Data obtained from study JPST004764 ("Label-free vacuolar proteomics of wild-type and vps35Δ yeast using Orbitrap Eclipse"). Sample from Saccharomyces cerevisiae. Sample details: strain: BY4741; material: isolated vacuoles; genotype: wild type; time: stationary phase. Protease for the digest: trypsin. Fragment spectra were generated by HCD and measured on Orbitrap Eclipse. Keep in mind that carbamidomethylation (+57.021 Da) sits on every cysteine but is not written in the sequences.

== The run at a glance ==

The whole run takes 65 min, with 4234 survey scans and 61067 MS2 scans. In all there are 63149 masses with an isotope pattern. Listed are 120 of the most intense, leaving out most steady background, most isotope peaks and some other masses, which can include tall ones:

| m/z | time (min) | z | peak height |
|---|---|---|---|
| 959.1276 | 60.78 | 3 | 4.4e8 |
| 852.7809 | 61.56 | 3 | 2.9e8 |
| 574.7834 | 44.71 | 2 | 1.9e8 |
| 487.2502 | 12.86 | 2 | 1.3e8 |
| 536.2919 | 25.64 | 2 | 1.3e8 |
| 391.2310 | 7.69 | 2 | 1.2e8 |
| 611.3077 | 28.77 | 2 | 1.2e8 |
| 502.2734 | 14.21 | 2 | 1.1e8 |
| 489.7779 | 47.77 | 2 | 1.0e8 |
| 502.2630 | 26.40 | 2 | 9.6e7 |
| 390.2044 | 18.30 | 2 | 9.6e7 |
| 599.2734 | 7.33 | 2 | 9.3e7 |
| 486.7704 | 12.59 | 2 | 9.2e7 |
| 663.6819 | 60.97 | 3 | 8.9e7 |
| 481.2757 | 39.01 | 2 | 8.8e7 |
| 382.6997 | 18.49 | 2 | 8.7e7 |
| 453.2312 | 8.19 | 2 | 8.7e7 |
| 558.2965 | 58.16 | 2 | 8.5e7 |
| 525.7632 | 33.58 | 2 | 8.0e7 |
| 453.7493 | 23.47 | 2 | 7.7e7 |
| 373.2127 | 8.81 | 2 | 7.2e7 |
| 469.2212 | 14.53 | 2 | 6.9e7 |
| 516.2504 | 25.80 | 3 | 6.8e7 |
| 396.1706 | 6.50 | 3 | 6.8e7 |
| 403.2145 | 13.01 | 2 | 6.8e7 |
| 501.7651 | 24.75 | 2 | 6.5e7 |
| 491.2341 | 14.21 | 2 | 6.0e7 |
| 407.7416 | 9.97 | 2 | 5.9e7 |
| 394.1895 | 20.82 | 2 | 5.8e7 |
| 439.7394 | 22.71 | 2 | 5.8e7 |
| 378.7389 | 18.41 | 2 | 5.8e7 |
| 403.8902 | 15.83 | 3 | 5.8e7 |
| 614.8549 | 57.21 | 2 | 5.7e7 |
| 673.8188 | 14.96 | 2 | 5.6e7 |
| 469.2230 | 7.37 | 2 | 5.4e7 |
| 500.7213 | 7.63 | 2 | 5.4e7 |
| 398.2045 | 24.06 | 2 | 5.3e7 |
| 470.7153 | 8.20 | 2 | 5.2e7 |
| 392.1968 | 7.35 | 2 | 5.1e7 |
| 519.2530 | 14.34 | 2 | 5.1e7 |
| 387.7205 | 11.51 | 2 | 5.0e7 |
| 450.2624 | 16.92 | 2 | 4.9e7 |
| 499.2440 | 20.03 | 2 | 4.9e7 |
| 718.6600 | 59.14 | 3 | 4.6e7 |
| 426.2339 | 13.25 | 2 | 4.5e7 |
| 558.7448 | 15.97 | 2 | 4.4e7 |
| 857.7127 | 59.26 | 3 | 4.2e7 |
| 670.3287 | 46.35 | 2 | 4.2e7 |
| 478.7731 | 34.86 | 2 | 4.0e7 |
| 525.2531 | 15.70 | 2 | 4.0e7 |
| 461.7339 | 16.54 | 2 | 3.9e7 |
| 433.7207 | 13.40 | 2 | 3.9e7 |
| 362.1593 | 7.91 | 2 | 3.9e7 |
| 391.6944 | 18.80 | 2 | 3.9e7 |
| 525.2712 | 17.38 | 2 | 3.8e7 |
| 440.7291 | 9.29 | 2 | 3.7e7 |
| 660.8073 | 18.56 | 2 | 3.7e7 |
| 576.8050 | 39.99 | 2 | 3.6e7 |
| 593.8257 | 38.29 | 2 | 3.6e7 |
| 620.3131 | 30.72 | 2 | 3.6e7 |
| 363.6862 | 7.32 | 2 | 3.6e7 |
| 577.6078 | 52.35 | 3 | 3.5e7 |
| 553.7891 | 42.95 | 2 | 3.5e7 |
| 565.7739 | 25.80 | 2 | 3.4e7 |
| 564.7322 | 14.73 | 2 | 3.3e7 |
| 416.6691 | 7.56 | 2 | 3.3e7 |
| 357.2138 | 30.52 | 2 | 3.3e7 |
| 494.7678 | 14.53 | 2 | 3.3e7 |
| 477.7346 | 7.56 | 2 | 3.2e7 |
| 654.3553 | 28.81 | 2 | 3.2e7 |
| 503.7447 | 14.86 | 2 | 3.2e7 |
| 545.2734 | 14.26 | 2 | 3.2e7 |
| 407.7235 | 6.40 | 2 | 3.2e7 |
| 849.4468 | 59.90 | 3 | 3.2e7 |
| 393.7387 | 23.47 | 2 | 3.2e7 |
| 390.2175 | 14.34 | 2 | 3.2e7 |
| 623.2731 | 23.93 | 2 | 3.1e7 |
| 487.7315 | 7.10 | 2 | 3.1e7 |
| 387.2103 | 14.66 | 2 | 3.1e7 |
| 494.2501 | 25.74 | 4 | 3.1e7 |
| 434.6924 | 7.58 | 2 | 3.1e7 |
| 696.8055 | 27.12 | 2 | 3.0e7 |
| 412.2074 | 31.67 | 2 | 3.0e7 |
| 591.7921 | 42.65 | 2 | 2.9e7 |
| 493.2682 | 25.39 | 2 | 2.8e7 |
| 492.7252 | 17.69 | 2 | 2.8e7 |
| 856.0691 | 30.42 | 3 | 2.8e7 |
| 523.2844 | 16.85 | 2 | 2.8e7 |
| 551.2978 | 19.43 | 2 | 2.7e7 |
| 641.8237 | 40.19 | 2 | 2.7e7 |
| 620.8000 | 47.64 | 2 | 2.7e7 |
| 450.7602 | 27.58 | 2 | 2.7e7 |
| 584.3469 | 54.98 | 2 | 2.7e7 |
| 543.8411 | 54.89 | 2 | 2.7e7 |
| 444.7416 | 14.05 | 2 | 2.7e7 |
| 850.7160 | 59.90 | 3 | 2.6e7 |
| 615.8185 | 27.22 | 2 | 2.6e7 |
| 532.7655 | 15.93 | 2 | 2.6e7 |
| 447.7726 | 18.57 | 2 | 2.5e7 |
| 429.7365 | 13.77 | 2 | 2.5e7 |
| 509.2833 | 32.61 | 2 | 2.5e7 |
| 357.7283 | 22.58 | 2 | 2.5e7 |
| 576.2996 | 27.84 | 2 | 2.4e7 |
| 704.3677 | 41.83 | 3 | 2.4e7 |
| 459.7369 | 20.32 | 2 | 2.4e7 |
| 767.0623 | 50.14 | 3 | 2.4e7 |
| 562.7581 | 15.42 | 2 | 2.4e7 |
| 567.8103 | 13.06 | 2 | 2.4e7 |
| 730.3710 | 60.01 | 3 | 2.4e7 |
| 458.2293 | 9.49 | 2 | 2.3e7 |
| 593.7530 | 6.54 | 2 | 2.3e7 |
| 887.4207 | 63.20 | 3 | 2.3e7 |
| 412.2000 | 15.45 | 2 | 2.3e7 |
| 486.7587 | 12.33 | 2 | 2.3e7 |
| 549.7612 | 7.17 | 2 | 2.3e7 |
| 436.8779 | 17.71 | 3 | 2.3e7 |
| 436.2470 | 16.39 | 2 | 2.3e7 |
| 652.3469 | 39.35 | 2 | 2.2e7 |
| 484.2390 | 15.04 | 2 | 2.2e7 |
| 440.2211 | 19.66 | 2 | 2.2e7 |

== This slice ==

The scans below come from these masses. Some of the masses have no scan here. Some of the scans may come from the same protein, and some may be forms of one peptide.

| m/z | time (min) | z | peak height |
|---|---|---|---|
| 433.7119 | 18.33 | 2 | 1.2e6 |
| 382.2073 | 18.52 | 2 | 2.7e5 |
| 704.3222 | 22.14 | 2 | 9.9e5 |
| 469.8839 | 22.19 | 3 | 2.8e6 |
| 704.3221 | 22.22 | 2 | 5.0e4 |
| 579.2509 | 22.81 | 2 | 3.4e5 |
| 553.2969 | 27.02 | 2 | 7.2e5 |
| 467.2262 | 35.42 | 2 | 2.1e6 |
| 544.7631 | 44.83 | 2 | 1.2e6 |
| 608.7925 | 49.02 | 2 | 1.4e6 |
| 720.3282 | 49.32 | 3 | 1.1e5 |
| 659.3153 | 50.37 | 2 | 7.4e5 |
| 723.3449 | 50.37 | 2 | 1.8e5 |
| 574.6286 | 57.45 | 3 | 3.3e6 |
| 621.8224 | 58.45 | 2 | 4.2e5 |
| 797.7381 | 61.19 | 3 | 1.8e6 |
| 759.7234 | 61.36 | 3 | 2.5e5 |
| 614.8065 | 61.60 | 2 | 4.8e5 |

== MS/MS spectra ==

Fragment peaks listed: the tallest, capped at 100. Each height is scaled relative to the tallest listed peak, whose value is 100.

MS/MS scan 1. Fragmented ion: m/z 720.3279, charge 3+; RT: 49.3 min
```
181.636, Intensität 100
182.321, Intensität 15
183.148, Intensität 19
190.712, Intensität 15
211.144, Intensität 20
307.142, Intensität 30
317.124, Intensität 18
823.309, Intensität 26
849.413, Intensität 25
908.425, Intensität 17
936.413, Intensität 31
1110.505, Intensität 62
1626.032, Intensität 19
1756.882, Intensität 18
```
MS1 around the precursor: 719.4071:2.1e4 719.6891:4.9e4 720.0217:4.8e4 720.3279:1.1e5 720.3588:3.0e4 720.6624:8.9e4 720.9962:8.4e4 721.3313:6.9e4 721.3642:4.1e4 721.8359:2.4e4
Candidates, best first:
1. TNQGFCDIISSSSNELVCK: good
Peak annotations: y2 at 307.142; b7 at 823.309; y7 at 849.413; y16++ at 908.425; y10 at 1110.505

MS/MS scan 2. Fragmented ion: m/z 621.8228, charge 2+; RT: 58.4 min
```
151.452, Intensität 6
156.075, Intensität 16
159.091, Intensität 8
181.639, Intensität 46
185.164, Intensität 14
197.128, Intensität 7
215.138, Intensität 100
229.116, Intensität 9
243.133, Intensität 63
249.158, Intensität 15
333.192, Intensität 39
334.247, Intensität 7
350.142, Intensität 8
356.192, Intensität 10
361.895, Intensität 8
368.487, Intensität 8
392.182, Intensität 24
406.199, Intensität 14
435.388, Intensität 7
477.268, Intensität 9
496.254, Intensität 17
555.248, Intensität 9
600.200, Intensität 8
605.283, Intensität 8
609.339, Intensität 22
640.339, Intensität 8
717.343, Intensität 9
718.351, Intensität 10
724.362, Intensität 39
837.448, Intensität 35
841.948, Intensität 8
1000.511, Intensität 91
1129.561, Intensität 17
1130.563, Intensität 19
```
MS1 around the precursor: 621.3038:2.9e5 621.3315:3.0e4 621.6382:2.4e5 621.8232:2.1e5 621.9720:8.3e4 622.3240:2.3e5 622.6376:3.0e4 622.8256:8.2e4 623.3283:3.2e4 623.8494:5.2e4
Candidates, best first:
1. LEYLDLYWK: firm
Peak annotations: immonium W at 159.091; a2 at 215.138; int. LD at 229.116; b2 at 243.133; y2 at 333.192; int. YLD at 392.182; b3 at 406.199; y3 at 496.254; y4 at 609.339; y5 at 724.362; y6 at 837.448; y7 at 1000.511; y8 at 1129.561; y8 isotope at 1130.563

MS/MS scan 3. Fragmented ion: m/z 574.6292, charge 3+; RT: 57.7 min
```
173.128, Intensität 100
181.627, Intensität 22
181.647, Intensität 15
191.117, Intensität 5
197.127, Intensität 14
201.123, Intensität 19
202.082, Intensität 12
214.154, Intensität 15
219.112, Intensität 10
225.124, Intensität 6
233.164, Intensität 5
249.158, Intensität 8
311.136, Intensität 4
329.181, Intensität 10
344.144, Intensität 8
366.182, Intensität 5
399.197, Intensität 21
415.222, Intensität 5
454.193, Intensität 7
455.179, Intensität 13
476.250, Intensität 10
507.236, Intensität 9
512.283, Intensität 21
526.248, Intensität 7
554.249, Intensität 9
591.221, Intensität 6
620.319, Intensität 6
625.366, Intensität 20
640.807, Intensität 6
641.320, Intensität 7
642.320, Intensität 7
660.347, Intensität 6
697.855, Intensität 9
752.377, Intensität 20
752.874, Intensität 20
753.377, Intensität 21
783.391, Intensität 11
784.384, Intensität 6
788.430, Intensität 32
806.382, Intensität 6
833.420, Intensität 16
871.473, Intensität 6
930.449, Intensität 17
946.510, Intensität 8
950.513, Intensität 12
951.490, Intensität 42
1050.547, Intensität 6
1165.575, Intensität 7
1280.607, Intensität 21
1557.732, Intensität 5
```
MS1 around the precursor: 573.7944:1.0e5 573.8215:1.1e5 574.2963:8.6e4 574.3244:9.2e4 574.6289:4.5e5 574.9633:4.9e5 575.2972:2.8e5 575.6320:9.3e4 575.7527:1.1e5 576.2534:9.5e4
Candidates, best first:
1. SLQIDDVYYLLHDK: firm
Peak annotations: a2 at 173.128; b2 at 201.123; b3 at 329.181; int. IDD at 344.144; y3 at 399.197; y7++ at 476.250; y4 at 512.283; y5 at 625.366; y10++ at 640.807; y12-H2O++ at 752.377; y12-NH3++ at 752.874; b7-H2O at 753.377; y6 at 788.430; y7 at 951.490; y8 at 1050.547; y9 at 1165.575; y10 at 1280.607; b13-H2O at 1557.732

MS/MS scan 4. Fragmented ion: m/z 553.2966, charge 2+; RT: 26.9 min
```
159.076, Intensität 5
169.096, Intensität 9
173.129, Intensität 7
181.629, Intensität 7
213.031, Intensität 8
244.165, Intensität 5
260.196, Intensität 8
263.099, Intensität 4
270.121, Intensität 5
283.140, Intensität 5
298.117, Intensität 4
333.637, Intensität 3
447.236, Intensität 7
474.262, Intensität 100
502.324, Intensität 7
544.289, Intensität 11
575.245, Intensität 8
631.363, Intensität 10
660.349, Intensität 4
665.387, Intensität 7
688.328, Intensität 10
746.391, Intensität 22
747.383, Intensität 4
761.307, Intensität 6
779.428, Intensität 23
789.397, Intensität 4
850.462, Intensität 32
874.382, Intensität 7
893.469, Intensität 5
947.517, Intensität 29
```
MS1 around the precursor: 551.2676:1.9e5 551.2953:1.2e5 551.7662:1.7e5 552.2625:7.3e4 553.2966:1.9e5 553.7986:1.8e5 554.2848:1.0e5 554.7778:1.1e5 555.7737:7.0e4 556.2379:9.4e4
Candidates, best first:
1. GTPANYELIK: firm
Peak annotations: b2 at 159.076; int. PA at 169.096; y2 at 260.196; int. PAN at 283.140; y8++ at 474.262; y4 at 502.324; precursor-H2O++ at 544.289; int. PANYE at 575.245; y5 at 665.387; int. PANYEL at 688.328; y6 at 779.428; y7 at 850.462; y8 at 947.517

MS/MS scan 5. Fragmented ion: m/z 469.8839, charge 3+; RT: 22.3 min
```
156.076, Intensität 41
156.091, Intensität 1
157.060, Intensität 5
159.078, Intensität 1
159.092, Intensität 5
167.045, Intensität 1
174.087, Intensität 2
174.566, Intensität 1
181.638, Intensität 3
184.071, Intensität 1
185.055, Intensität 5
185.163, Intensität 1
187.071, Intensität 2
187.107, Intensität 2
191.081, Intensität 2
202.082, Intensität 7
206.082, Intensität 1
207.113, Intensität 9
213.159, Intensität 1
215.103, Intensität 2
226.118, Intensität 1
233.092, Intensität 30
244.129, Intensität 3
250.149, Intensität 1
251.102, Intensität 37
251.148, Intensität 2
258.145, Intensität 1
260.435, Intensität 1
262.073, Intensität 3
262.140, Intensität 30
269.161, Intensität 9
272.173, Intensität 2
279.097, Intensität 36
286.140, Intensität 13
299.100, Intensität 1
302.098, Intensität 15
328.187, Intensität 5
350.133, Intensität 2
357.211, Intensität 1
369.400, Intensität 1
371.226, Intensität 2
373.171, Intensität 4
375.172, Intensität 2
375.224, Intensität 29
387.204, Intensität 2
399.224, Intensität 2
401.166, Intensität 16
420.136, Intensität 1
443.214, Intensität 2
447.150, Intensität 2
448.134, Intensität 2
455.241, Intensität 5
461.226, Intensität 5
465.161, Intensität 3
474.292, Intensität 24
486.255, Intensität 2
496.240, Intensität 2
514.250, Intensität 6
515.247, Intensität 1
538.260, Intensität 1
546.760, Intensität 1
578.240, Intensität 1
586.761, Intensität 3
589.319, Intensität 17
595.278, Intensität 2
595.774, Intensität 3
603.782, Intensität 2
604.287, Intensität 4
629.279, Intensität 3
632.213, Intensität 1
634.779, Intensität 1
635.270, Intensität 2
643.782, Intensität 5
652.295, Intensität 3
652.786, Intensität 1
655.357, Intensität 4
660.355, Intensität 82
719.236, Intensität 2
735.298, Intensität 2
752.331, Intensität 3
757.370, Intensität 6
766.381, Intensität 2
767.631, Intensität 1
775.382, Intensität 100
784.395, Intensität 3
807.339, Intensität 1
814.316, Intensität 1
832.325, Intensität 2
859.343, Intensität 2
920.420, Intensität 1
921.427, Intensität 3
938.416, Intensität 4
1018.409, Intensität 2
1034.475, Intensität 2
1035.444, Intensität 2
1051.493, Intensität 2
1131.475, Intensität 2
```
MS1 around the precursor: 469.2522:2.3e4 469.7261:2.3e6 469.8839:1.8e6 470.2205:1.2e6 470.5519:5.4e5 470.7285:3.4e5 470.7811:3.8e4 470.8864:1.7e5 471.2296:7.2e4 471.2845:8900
Candidates, best first:
1. SNNGNHESLWIH: firm
Peak annotations: y1 at 156.076; immonium W at 159.092; a2 at 174.087; b2-H2O at 184.071; b2-NH3 at 185.055; b2 at 202.082; y2-H2O at 251.148; y2 at 269.161; b3-NH3 at 299.100; y5++ at 328.187; y3 at 455.241; y7++ at 461.226; y9-NH3++ at 538.260; y9++ at 546.760; y10-NH3++ at 595.278; y10++ at 603.782; y11-NH3++ at 652.295; y5 at 655.357; y6-H2O at 766.381; y6 at 784.395

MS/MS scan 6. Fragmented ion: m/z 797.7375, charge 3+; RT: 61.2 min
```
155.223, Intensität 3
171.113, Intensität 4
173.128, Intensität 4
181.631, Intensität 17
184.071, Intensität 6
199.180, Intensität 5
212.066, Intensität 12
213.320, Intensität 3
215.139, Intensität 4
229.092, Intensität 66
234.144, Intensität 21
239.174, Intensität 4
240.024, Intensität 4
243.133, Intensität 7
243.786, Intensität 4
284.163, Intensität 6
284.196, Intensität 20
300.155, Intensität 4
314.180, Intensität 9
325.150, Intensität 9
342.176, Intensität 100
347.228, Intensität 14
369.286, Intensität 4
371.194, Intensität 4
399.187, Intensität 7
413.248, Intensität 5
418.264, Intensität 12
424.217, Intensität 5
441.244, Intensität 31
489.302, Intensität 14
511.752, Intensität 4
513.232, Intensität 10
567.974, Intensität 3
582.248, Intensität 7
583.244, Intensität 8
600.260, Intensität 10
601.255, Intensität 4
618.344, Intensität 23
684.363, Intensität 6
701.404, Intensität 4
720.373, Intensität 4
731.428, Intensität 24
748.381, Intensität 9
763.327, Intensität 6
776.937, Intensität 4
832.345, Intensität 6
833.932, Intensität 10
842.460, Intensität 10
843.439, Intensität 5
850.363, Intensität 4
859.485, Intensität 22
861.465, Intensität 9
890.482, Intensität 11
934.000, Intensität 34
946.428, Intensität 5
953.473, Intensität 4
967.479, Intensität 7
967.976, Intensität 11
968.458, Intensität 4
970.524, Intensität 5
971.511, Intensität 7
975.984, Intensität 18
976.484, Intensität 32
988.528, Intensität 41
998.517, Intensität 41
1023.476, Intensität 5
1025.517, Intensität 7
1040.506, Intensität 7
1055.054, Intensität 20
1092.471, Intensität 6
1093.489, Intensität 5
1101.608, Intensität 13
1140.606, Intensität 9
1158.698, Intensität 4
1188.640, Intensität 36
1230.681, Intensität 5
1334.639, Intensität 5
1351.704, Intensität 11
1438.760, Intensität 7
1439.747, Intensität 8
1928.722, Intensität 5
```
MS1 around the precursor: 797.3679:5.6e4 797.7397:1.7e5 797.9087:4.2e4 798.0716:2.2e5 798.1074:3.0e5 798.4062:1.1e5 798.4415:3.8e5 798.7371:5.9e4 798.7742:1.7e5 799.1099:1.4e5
Candidates, best first:
1. NNIVPSVDNSYSLEQIEAALSK: firm
Peak annotations: b2-NH3 at 212.066; int. LE-CO at 215.139; b2 at 229.092; y2 at 234.144; int. LE at 243.133; a3 at 314.180; b3-NH3 at 325.150; b3 at 342.176; y3 at 347.228; int. LEQ at 371.194; int. PSVD at 399.187; a4 at 413.248; y4 at 418.264; b4-NH3 at 424.217; b4 at 441.244; y5 at 489.302; int. PSVDN at 513.232; int. PSVDNS at 600.260; y6 at 618.344; y7 at 731.428; y8-NH3 at 842.460; y8 at 859.485; b9 at 953.473; y18-NH3++ at 967.479; y18-NH3++ isotope at 967.976; y9-H2O at 970.524; y18++ at 975.984; y18++ isotope at 976.484; y9 at 988.528; b10-NH3 at 1023.476; y19++ at 1025.517; b10 at 1040.506; y10 at 1101.608; y11 at 1188.640; y12 at 1351.704

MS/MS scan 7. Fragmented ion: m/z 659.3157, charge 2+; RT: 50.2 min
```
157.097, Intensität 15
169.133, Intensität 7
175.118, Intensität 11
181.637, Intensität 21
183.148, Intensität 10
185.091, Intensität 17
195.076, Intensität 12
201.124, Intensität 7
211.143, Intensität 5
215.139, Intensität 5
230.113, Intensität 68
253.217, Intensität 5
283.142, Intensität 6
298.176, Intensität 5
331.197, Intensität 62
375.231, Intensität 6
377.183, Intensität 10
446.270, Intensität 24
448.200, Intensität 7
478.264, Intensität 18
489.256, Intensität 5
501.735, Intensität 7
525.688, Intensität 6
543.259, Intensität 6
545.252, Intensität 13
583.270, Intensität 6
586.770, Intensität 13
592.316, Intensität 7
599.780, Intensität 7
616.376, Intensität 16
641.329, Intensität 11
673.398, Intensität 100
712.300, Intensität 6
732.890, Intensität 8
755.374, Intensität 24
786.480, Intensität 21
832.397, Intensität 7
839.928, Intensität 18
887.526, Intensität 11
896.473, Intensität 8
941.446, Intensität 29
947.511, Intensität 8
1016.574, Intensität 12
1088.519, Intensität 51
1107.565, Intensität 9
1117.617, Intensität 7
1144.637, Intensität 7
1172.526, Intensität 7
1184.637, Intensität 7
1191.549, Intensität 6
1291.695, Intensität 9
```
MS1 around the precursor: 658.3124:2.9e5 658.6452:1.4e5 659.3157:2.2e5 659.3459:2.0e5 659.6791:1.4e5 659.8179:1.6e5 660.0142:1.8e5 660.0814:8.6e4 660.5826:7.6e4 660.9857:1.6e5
Candidates, best first:
1. TQFWNYFPSK: firm
Peak annotations: b2 at 230.113; y3 at 331.197; b3 at 377.183; int. FWN at 448.200; y4 at 478.264; b4-H2O at 545.252; y9-H2O++ at 599.780; y5 at 641.329; y6 at 755.374; y7 at 941.446; y8 at 1088.519

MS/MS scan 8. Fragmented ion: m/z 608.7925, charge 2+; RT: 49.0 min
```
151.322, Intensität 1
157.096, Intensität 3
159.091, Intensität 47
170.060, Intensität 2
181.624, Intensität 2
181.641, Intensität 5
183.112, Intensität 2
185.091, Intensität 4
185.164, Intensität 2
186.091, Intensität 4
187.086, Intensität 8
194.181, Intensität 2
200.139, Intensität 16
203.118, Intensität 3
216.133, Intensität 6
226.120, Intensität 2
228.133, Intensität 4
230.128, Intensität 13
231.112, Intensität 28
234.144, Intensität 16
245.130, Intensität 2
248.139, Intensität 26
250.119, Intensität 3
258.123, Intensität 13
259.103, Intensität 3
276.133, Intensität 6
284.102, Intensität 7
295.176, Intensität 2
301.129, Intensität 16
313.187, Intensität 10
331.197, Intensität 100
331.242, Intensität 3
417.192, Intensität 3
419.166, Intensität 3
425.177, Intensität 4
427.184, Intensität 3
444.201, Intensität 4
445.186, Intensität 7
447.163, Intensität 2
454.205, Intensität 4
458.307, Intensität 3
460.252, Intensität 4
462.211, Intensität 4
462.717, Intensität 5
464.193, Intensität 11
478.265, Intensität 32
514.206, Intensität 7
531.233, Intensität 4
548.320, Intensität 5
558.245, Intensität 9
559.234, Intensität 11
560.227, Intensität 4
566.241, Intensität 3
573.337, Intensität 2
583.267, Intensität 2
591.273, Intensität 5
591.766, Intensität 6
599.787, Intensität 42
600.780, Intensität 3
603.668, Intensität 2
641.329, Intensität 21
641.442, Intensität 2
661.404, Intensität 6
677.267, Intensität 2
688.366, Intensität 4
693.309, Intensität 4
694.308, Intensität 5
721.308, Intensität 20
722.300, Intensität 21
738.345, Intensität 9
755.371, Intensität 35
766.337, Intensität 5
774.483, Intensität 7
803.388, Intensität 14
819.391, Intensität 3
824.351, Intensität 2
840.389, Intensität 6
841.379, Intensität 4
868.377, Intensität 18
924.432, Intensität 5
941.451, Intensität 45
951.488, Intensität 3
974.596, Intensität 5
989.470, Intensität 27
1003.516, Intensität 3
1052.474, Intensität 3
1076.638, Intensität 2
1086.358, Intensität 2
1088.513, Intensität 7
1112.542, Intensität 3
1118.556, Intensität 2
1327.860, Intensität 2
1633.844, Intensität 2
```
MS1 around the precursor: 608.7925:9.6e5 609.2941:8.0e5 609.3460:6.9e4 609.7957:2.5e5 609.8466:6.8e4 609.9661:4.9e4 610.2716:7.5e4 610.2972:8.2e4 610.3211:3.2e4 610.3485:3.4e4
Relative to scan 7, the neutral mass is about 101.05 Da lighter. Recurring here: scan 7's y3, y4, y5, y6, y7 and y8. Shifted by that mass: that scan's b3 to 276.133 (b2 here).
Candidates, best first:
1. QFWNYFPSK: firm
Peak annotations: int. PS-CO at 157.096; immonium W at 159.091; int. PS at 185.091; y2-H2O at 216.133; y2 at 234.144; int. FP at 245.130; a2 at 248.139; b2-H2O at 258.123; b2-NH3 at 259.103; b2 at 276.133; int. WN at 301.129; y3-H2O at 313.187; y3 at 331.197; int. NYF at 425.177; b3-H2O at 444.201; b3-NH3 at 445.186; y4-H2O at 460.252; b3 at 462.211; y7-NH3++ at 462.717; int. WNY at 464.193; y4 at 478.265; b4-H2O at 558.245; b4-NH3 at 559.234; precursor-H2O++ at 599.787; y5 at 641.329; b5-H2O at 721.308; b5-NH3 at 722.300; y6-NH3 at 738.345; y6 at 755.371; b6-H2O at 868.377; y7-NH3 at 924.432; y7 at 941.451; y8 at 1088.513

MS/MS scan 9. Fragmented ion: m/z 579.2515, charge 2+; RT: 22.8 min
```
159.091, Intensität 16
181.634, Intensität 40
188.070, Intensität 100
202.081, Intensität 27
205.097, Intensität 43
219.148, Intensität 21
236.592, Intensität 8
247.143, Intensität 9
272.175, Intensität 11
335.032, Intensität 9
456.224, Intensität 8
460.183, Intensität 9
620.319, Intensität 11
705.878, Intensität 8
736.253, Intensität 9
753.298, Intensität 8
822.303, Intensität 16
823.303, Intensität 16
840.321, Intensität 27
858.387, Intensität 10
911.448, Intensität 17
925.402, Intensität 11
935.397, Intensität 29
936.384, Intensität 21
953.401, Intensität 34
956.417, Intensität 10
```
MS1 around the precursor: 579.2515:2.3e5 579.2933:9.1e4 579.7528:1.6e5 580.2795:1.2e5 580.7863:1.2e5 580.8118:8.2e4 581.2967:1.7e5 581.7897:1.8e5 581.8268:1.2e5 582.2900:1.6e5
Candidates, best first:
1. SNNGNHESLW: fair
Peak annotations: immonium W at 159.091; b2 at 202.081; y1 at 205.097; b7-NH3 at 736.253; b7 at 753.298; b8-H2O at 822.303; b8-NH3 at 823.303; b8 at 840.321; b9-H2O at 935.397; b9-NH3 at 936.384; b9 at 953.401; y8 at 956.417

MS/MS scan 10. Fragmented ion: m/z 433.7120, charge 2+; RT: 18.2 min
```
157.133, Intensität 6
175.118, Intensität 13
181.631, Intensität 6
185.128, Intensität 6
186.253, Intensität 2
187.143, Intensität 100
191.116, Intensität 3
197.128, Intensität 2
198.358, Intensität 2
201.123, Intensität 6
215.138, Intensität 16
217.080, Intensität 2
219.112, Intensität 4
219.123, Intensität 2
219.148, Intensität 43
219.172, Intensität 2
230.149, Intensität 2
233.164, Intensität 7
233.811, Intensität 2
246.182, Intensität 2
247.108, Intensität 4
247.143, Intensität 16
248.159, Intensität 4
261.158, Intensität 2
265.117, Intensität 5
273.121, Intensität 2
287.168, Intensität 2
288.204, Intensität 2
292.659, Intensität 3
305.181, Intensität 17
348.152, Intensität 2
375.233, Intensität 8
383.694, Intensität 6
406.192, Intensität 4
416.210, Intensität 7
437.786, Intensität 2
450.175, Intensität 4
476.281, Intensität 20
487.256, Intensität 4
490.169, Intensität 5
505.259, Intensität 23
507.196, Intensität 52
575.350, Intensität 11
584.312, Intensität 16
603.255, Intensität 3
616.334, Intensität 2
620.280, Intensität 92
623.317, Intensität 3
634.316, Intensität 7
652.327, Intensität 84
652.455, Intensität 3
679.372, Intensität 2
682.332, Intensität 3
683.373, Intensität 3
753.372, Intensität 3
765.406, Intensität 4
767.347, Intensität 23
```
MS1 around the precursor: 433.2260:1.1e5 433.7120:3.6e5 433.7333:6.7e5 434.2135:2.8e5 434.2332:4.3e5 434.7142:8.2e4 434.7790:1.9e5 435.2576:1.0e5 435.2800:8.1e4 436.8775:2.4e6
Candidates, best first:
1. VFIGCDR: firm
Peak annotations: y1 at 175.118; a2 at 219.148; b2 at 247.143; y2-NH3 at 273.121; y3 at 450.175; y4-NH3 at 490.169; y4 at 507.196; y5-NH3 at 603.255; y5 at 620.280; y6 at 767.347

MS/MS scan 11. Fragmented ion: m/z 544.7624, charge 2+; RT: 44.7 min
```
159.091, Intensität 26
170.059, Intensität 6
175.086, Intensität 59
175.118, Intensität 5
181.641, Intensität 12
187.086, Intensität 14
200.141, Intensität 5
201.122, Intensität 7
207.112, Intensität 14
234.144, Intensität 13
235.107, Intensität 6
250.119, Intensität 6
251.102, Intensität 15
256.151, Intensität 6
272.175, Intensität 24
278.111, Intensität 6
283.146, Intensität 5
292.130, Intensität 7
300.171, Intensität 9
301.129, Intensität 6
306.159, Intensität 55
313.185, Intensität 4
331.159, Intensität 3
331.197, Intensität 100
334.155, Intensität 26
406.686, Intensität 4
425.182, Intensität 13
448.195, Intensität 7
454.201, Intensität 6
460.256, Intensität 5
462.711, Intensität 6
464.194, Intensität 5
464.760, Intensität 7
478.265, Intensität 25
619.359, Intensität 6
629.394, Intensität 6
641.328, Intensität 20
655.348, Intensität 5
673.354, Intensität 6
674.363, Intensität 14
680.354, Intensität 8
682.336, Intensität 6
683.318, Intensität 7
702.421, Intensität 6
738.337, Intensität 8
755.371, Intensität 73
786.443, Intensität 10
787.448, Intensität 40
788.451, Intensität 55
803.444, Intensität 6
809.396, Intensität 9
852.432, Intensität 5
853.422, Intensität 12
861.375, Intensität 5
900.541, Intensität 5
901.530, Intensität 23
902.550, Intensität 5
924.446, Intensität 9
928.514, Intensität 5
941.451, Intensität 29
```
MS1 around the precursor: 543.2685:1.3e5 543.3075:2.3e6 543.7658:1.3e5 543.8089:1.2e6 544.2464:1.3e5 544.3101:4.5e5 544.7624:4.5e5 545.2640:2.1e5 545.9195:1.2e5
Relative to scan 8, this peptide measures about 128.06 Da lighter. Recurring here: that scan's y2, y3, y4, y5, y6 and y7. Moved by the same mass: that scan's b3 to 334.155 (b2 here).
Candidates, best first:
1. FWNYFPSK: firm
Peak annotations: immonium W at 159.091; y2 at 234.144; int. NY-CO at 250.119; int. NY at 278.111; int. WN at 301.129; a2 at 306.159; y3-H2O at 313.185; y3 at 331.197; b2 at 334.155; int. NYF at 425.182; b3 at 448.195; y4-H2O at 460.256; y7-NH3++ at 462.711; int. WNY at 464.194; y4 at 478.265; y5 at 641.328; y6-NH3 at 738.337; y6 at 755.371; y7 at 941.451

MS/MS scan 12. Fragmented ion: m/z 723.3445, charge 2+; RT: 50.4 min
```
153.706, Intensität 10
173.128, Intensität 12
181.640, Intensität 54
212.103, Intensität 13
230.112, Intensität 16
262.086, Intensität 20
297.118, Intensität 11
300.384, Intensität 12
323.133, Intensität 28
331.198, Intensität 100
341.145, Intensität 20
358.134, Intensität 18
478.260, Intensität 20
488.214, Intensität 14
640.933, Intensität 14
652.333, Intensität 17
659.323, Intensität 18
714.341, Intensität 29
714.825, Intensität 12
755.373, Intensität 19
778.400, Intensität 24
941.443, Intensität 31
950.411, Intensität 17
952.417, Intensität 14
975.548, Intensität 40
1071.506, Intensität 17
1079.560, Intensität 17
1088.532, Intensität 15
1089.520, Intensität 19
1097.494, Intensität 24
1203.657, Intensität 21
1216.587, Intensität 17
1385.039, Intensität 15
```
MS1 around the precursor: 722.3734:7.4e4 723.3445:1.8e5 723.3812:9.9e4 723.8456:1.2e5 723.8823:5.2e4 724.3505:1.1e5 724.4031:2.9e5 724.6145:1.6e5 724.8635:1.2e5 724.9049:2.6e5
Compared with scan 7, this peptide measures about 128.06 Da heavier. The two peak together, so the shorter may have broken off the longer in the ion source. Recurring here: scan 7's y3, y4, y6, y7 and y8.
Candidates, best first:
1. QTQFWNYFPSK: firm
Peak annotations: b2-H2O at 212.103; b2 at 230.112; y3 at 331.198; b3-NH3 at 341.145; y4 at 478.260; b4-NH3 at 488.214; y10++ at 659.323; precursor-H2O++ at 714.341; precursor-NH3++ at 714.825; y6 at 755.373; y7 at 941.443; b7-H2O at 950.411; y8-NH3 at 1071.506; y8 at 1088.532; b8-H2O at 1097.494; y9 at 1216.587

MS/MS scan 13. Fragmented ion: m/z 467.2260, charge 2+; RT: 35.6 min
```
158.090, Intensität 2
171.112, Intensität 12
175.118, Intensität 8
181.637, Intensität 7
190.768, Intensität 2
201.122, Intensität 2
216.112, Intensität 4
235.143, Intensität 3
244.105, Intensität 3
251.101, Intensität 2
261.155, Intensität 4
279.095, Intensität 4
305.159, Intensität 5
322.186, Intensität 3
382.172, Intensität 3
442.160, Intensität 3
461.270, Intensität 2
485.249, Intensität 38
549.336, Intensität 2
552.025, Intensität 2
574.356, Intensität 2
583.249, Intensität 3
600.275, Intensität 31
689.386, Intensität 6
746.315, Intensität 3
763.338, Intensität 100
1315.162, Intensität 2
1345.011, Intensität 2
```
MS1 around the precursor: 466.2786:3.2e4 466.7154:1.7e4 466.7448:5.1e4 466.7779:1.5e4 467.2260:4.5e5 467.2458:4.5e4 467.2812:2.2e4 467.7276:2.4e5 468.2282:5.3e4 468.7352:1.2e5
Candidates, best first:
1. AVYDYFR: firm
Peak annotations: y1-NH3 at 158.090; b2 at 171.112; y1 at 175.118; int. YD-CO at 251.101; int. YD at 279.095; y2-NH3 at 305.159; y2 at 322.186; y5++ at 382.172; int. YDY at 442.160; y3 at 485.249; y4-NH3 at 583.249; y4 at 600.275; y5-NH3 at 746.315; y5 at 763.338

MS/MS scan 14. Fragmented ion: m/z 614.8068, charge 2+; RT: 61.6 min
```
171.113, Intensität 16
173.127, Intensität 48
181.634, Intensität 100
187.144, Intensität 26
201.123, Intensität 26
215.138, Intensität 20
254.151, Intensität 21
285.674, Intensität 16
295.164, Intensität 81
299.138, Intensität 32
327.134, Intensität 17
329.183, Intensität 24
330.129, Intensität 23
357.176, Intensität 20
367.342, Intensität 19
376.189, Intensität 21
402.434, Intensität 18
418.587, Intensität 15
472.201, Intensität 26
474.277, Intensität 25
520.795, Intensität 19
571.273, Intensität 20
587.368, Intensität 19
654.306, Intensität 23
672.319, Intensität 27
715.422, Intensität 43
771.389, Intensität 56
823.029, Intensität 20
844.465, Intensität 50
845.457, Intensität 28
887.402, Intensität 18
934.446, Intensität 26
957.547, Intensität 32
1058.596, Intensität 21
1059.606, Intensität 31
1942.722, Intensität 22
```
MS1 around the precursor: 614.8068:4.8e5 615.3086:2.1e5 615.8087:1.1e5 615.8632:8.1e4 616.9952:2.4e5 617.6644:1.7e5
Against scan 3, the neutral mass is about 493.27 Da lighter. The peaks in common include that scan's b2 and b3. Moved by the same mass: scan 3's y6 to 295.164 (y2 here).
Candidates, best first:
1. SLQIDDVYYL: firm
Peak annotations: a2 at 173.127; b2 at 201.123; y2 at 295.164; b3 at 329.183; int. DDV at 330.129; int. QID at 357.176; int. QIDD at 472.201; b6-H2O at 654.306; b6 at 672.319; b7 at 771.389; b8 at 934.446

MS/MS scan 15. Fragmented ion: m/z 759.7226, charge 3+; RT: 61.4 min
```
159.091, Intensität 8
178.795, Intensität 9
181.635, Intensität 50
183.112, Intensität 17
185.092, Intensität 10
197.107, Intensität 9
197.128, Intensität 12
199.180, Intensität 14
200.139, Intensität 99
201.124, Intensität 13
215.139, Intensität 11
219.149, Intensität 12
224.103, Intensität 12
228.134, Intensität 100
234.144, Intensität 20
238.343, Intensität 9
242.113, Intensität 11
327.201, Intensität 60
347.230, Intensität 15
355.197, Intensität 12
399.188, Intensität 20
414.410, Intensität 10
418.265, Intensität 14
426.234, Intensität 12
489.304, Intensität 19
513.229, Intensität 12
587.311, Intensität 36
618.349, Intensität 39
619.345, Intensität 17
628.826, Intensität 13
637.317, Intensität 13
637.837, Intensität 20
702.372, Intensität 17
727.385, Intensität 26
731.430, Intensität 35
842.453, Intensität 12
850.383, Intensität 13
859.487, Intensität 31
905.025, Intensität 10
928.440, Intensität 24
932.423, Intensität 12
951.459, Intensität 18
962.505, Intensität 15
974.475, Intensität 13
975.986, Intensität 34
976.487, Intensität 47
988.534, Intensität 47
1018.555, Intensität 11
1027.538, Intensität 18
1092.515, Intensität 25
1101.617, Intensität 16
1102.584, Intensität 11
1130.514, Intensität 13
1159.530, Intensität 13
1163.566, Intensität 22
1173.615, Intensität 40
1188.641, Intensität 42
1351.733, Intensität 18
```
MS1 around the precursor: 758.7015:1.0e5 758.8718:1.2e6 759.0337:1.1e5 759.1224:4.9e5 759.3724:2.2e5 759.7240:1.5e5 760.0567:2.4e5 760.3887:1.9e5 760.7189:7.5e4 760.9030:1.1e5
Against scan 6, this peptide measures about 114.04 Da lighter. Shared peaks include scan 6's y5, y6, y7, y8, y9, y10, y11 and y18++. Moved by the same mass: that scan's b3 to 228.134 (b2 here), b4 to 327.201 (b3 here).
Candidates, best first:
1. NIVPSVDNSYSLEQIEAALSK: firm
Peak annotations: int. PS at 185.092; int. VP at 197.128; a2 at 200.139; y4-NH3++ at 201.124; b2 at 228.134; y2 at 234.144; b3 at 327.201; y3 at 347.230; int. PSVD at 399.188; y4 at 418.265; y5 at 489.304; int. PSVDN at 513.229; y6 at 618.349; y7 at 731.430; y8-NH3 at 842.453; y8 at 859.487; y18++ at 975.986; y18++ isotope at 976.487; y9 at 988.534; y10 at 1101.617; b11-NH3 at 1159.530; y11 at 1188.641

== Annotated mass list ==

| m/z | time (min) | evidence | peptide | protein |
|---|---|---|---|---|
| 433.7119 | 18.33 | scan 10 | VFIGCDR | RNY1 |
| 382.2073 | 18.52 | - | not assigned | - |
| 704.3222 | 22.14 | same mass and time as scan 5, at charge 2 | SNNGNHESLWIH | RNY1 |
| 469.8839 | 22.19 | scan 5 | SNNGNHESLWIH | RNY1 |
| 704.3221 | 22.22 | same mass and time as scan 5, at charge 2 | SNNGNHESLWIH | RNY1 |
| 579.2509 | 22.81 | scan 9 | SNNGNHESLW (uncertain) | RNY1, if the peptide is right |
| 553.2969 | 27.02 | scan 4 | GTPANYELIK | RNY1 |
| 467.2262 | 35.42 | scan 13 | AVYDYFR | RNY1 |
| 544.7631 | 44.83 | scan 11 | FWNYFPSK | RNY1 |
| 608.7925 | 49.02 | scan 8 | QFWNYFPSK | RNY1 |
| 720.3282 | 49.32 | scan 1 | TNQGFCDIISSSSNELVCK | RNY1 |
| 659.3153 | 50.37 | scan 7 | TQFWNYFPSK | RNY1 |
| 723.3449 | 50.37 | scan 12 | QTQFWNYFPSK | RNY1 |
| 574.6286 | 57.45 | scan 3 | SLQIDDVYYLLHDK | RNY1 |
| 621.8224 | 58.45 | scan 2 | LEYLDLYWK | RNY1 |
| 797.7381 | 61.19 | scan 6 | NNIVPSVDNSYSLEQIEAALSK | RNY1 |
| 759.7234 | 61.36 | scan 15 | NIVPSVDNSYSLEQIEAALSK | RNY1 |
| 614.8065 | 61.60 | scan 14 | SLQIDDVYYL | RNY1 |

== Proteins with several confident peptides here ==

- Scans 1, 2, 3, 4, 5, 6, 7, 8, 10, 11, 12, 13, 14 and 15: 14 peptides of Ribonuclease T2-like (RNY1, Q02933). These scans cover residues 56-66, 105-118, 135-155, 185-191, 209-230, 237-243, 332-341 and 351-369 of its 434 residues. Scan 9 may belong here too.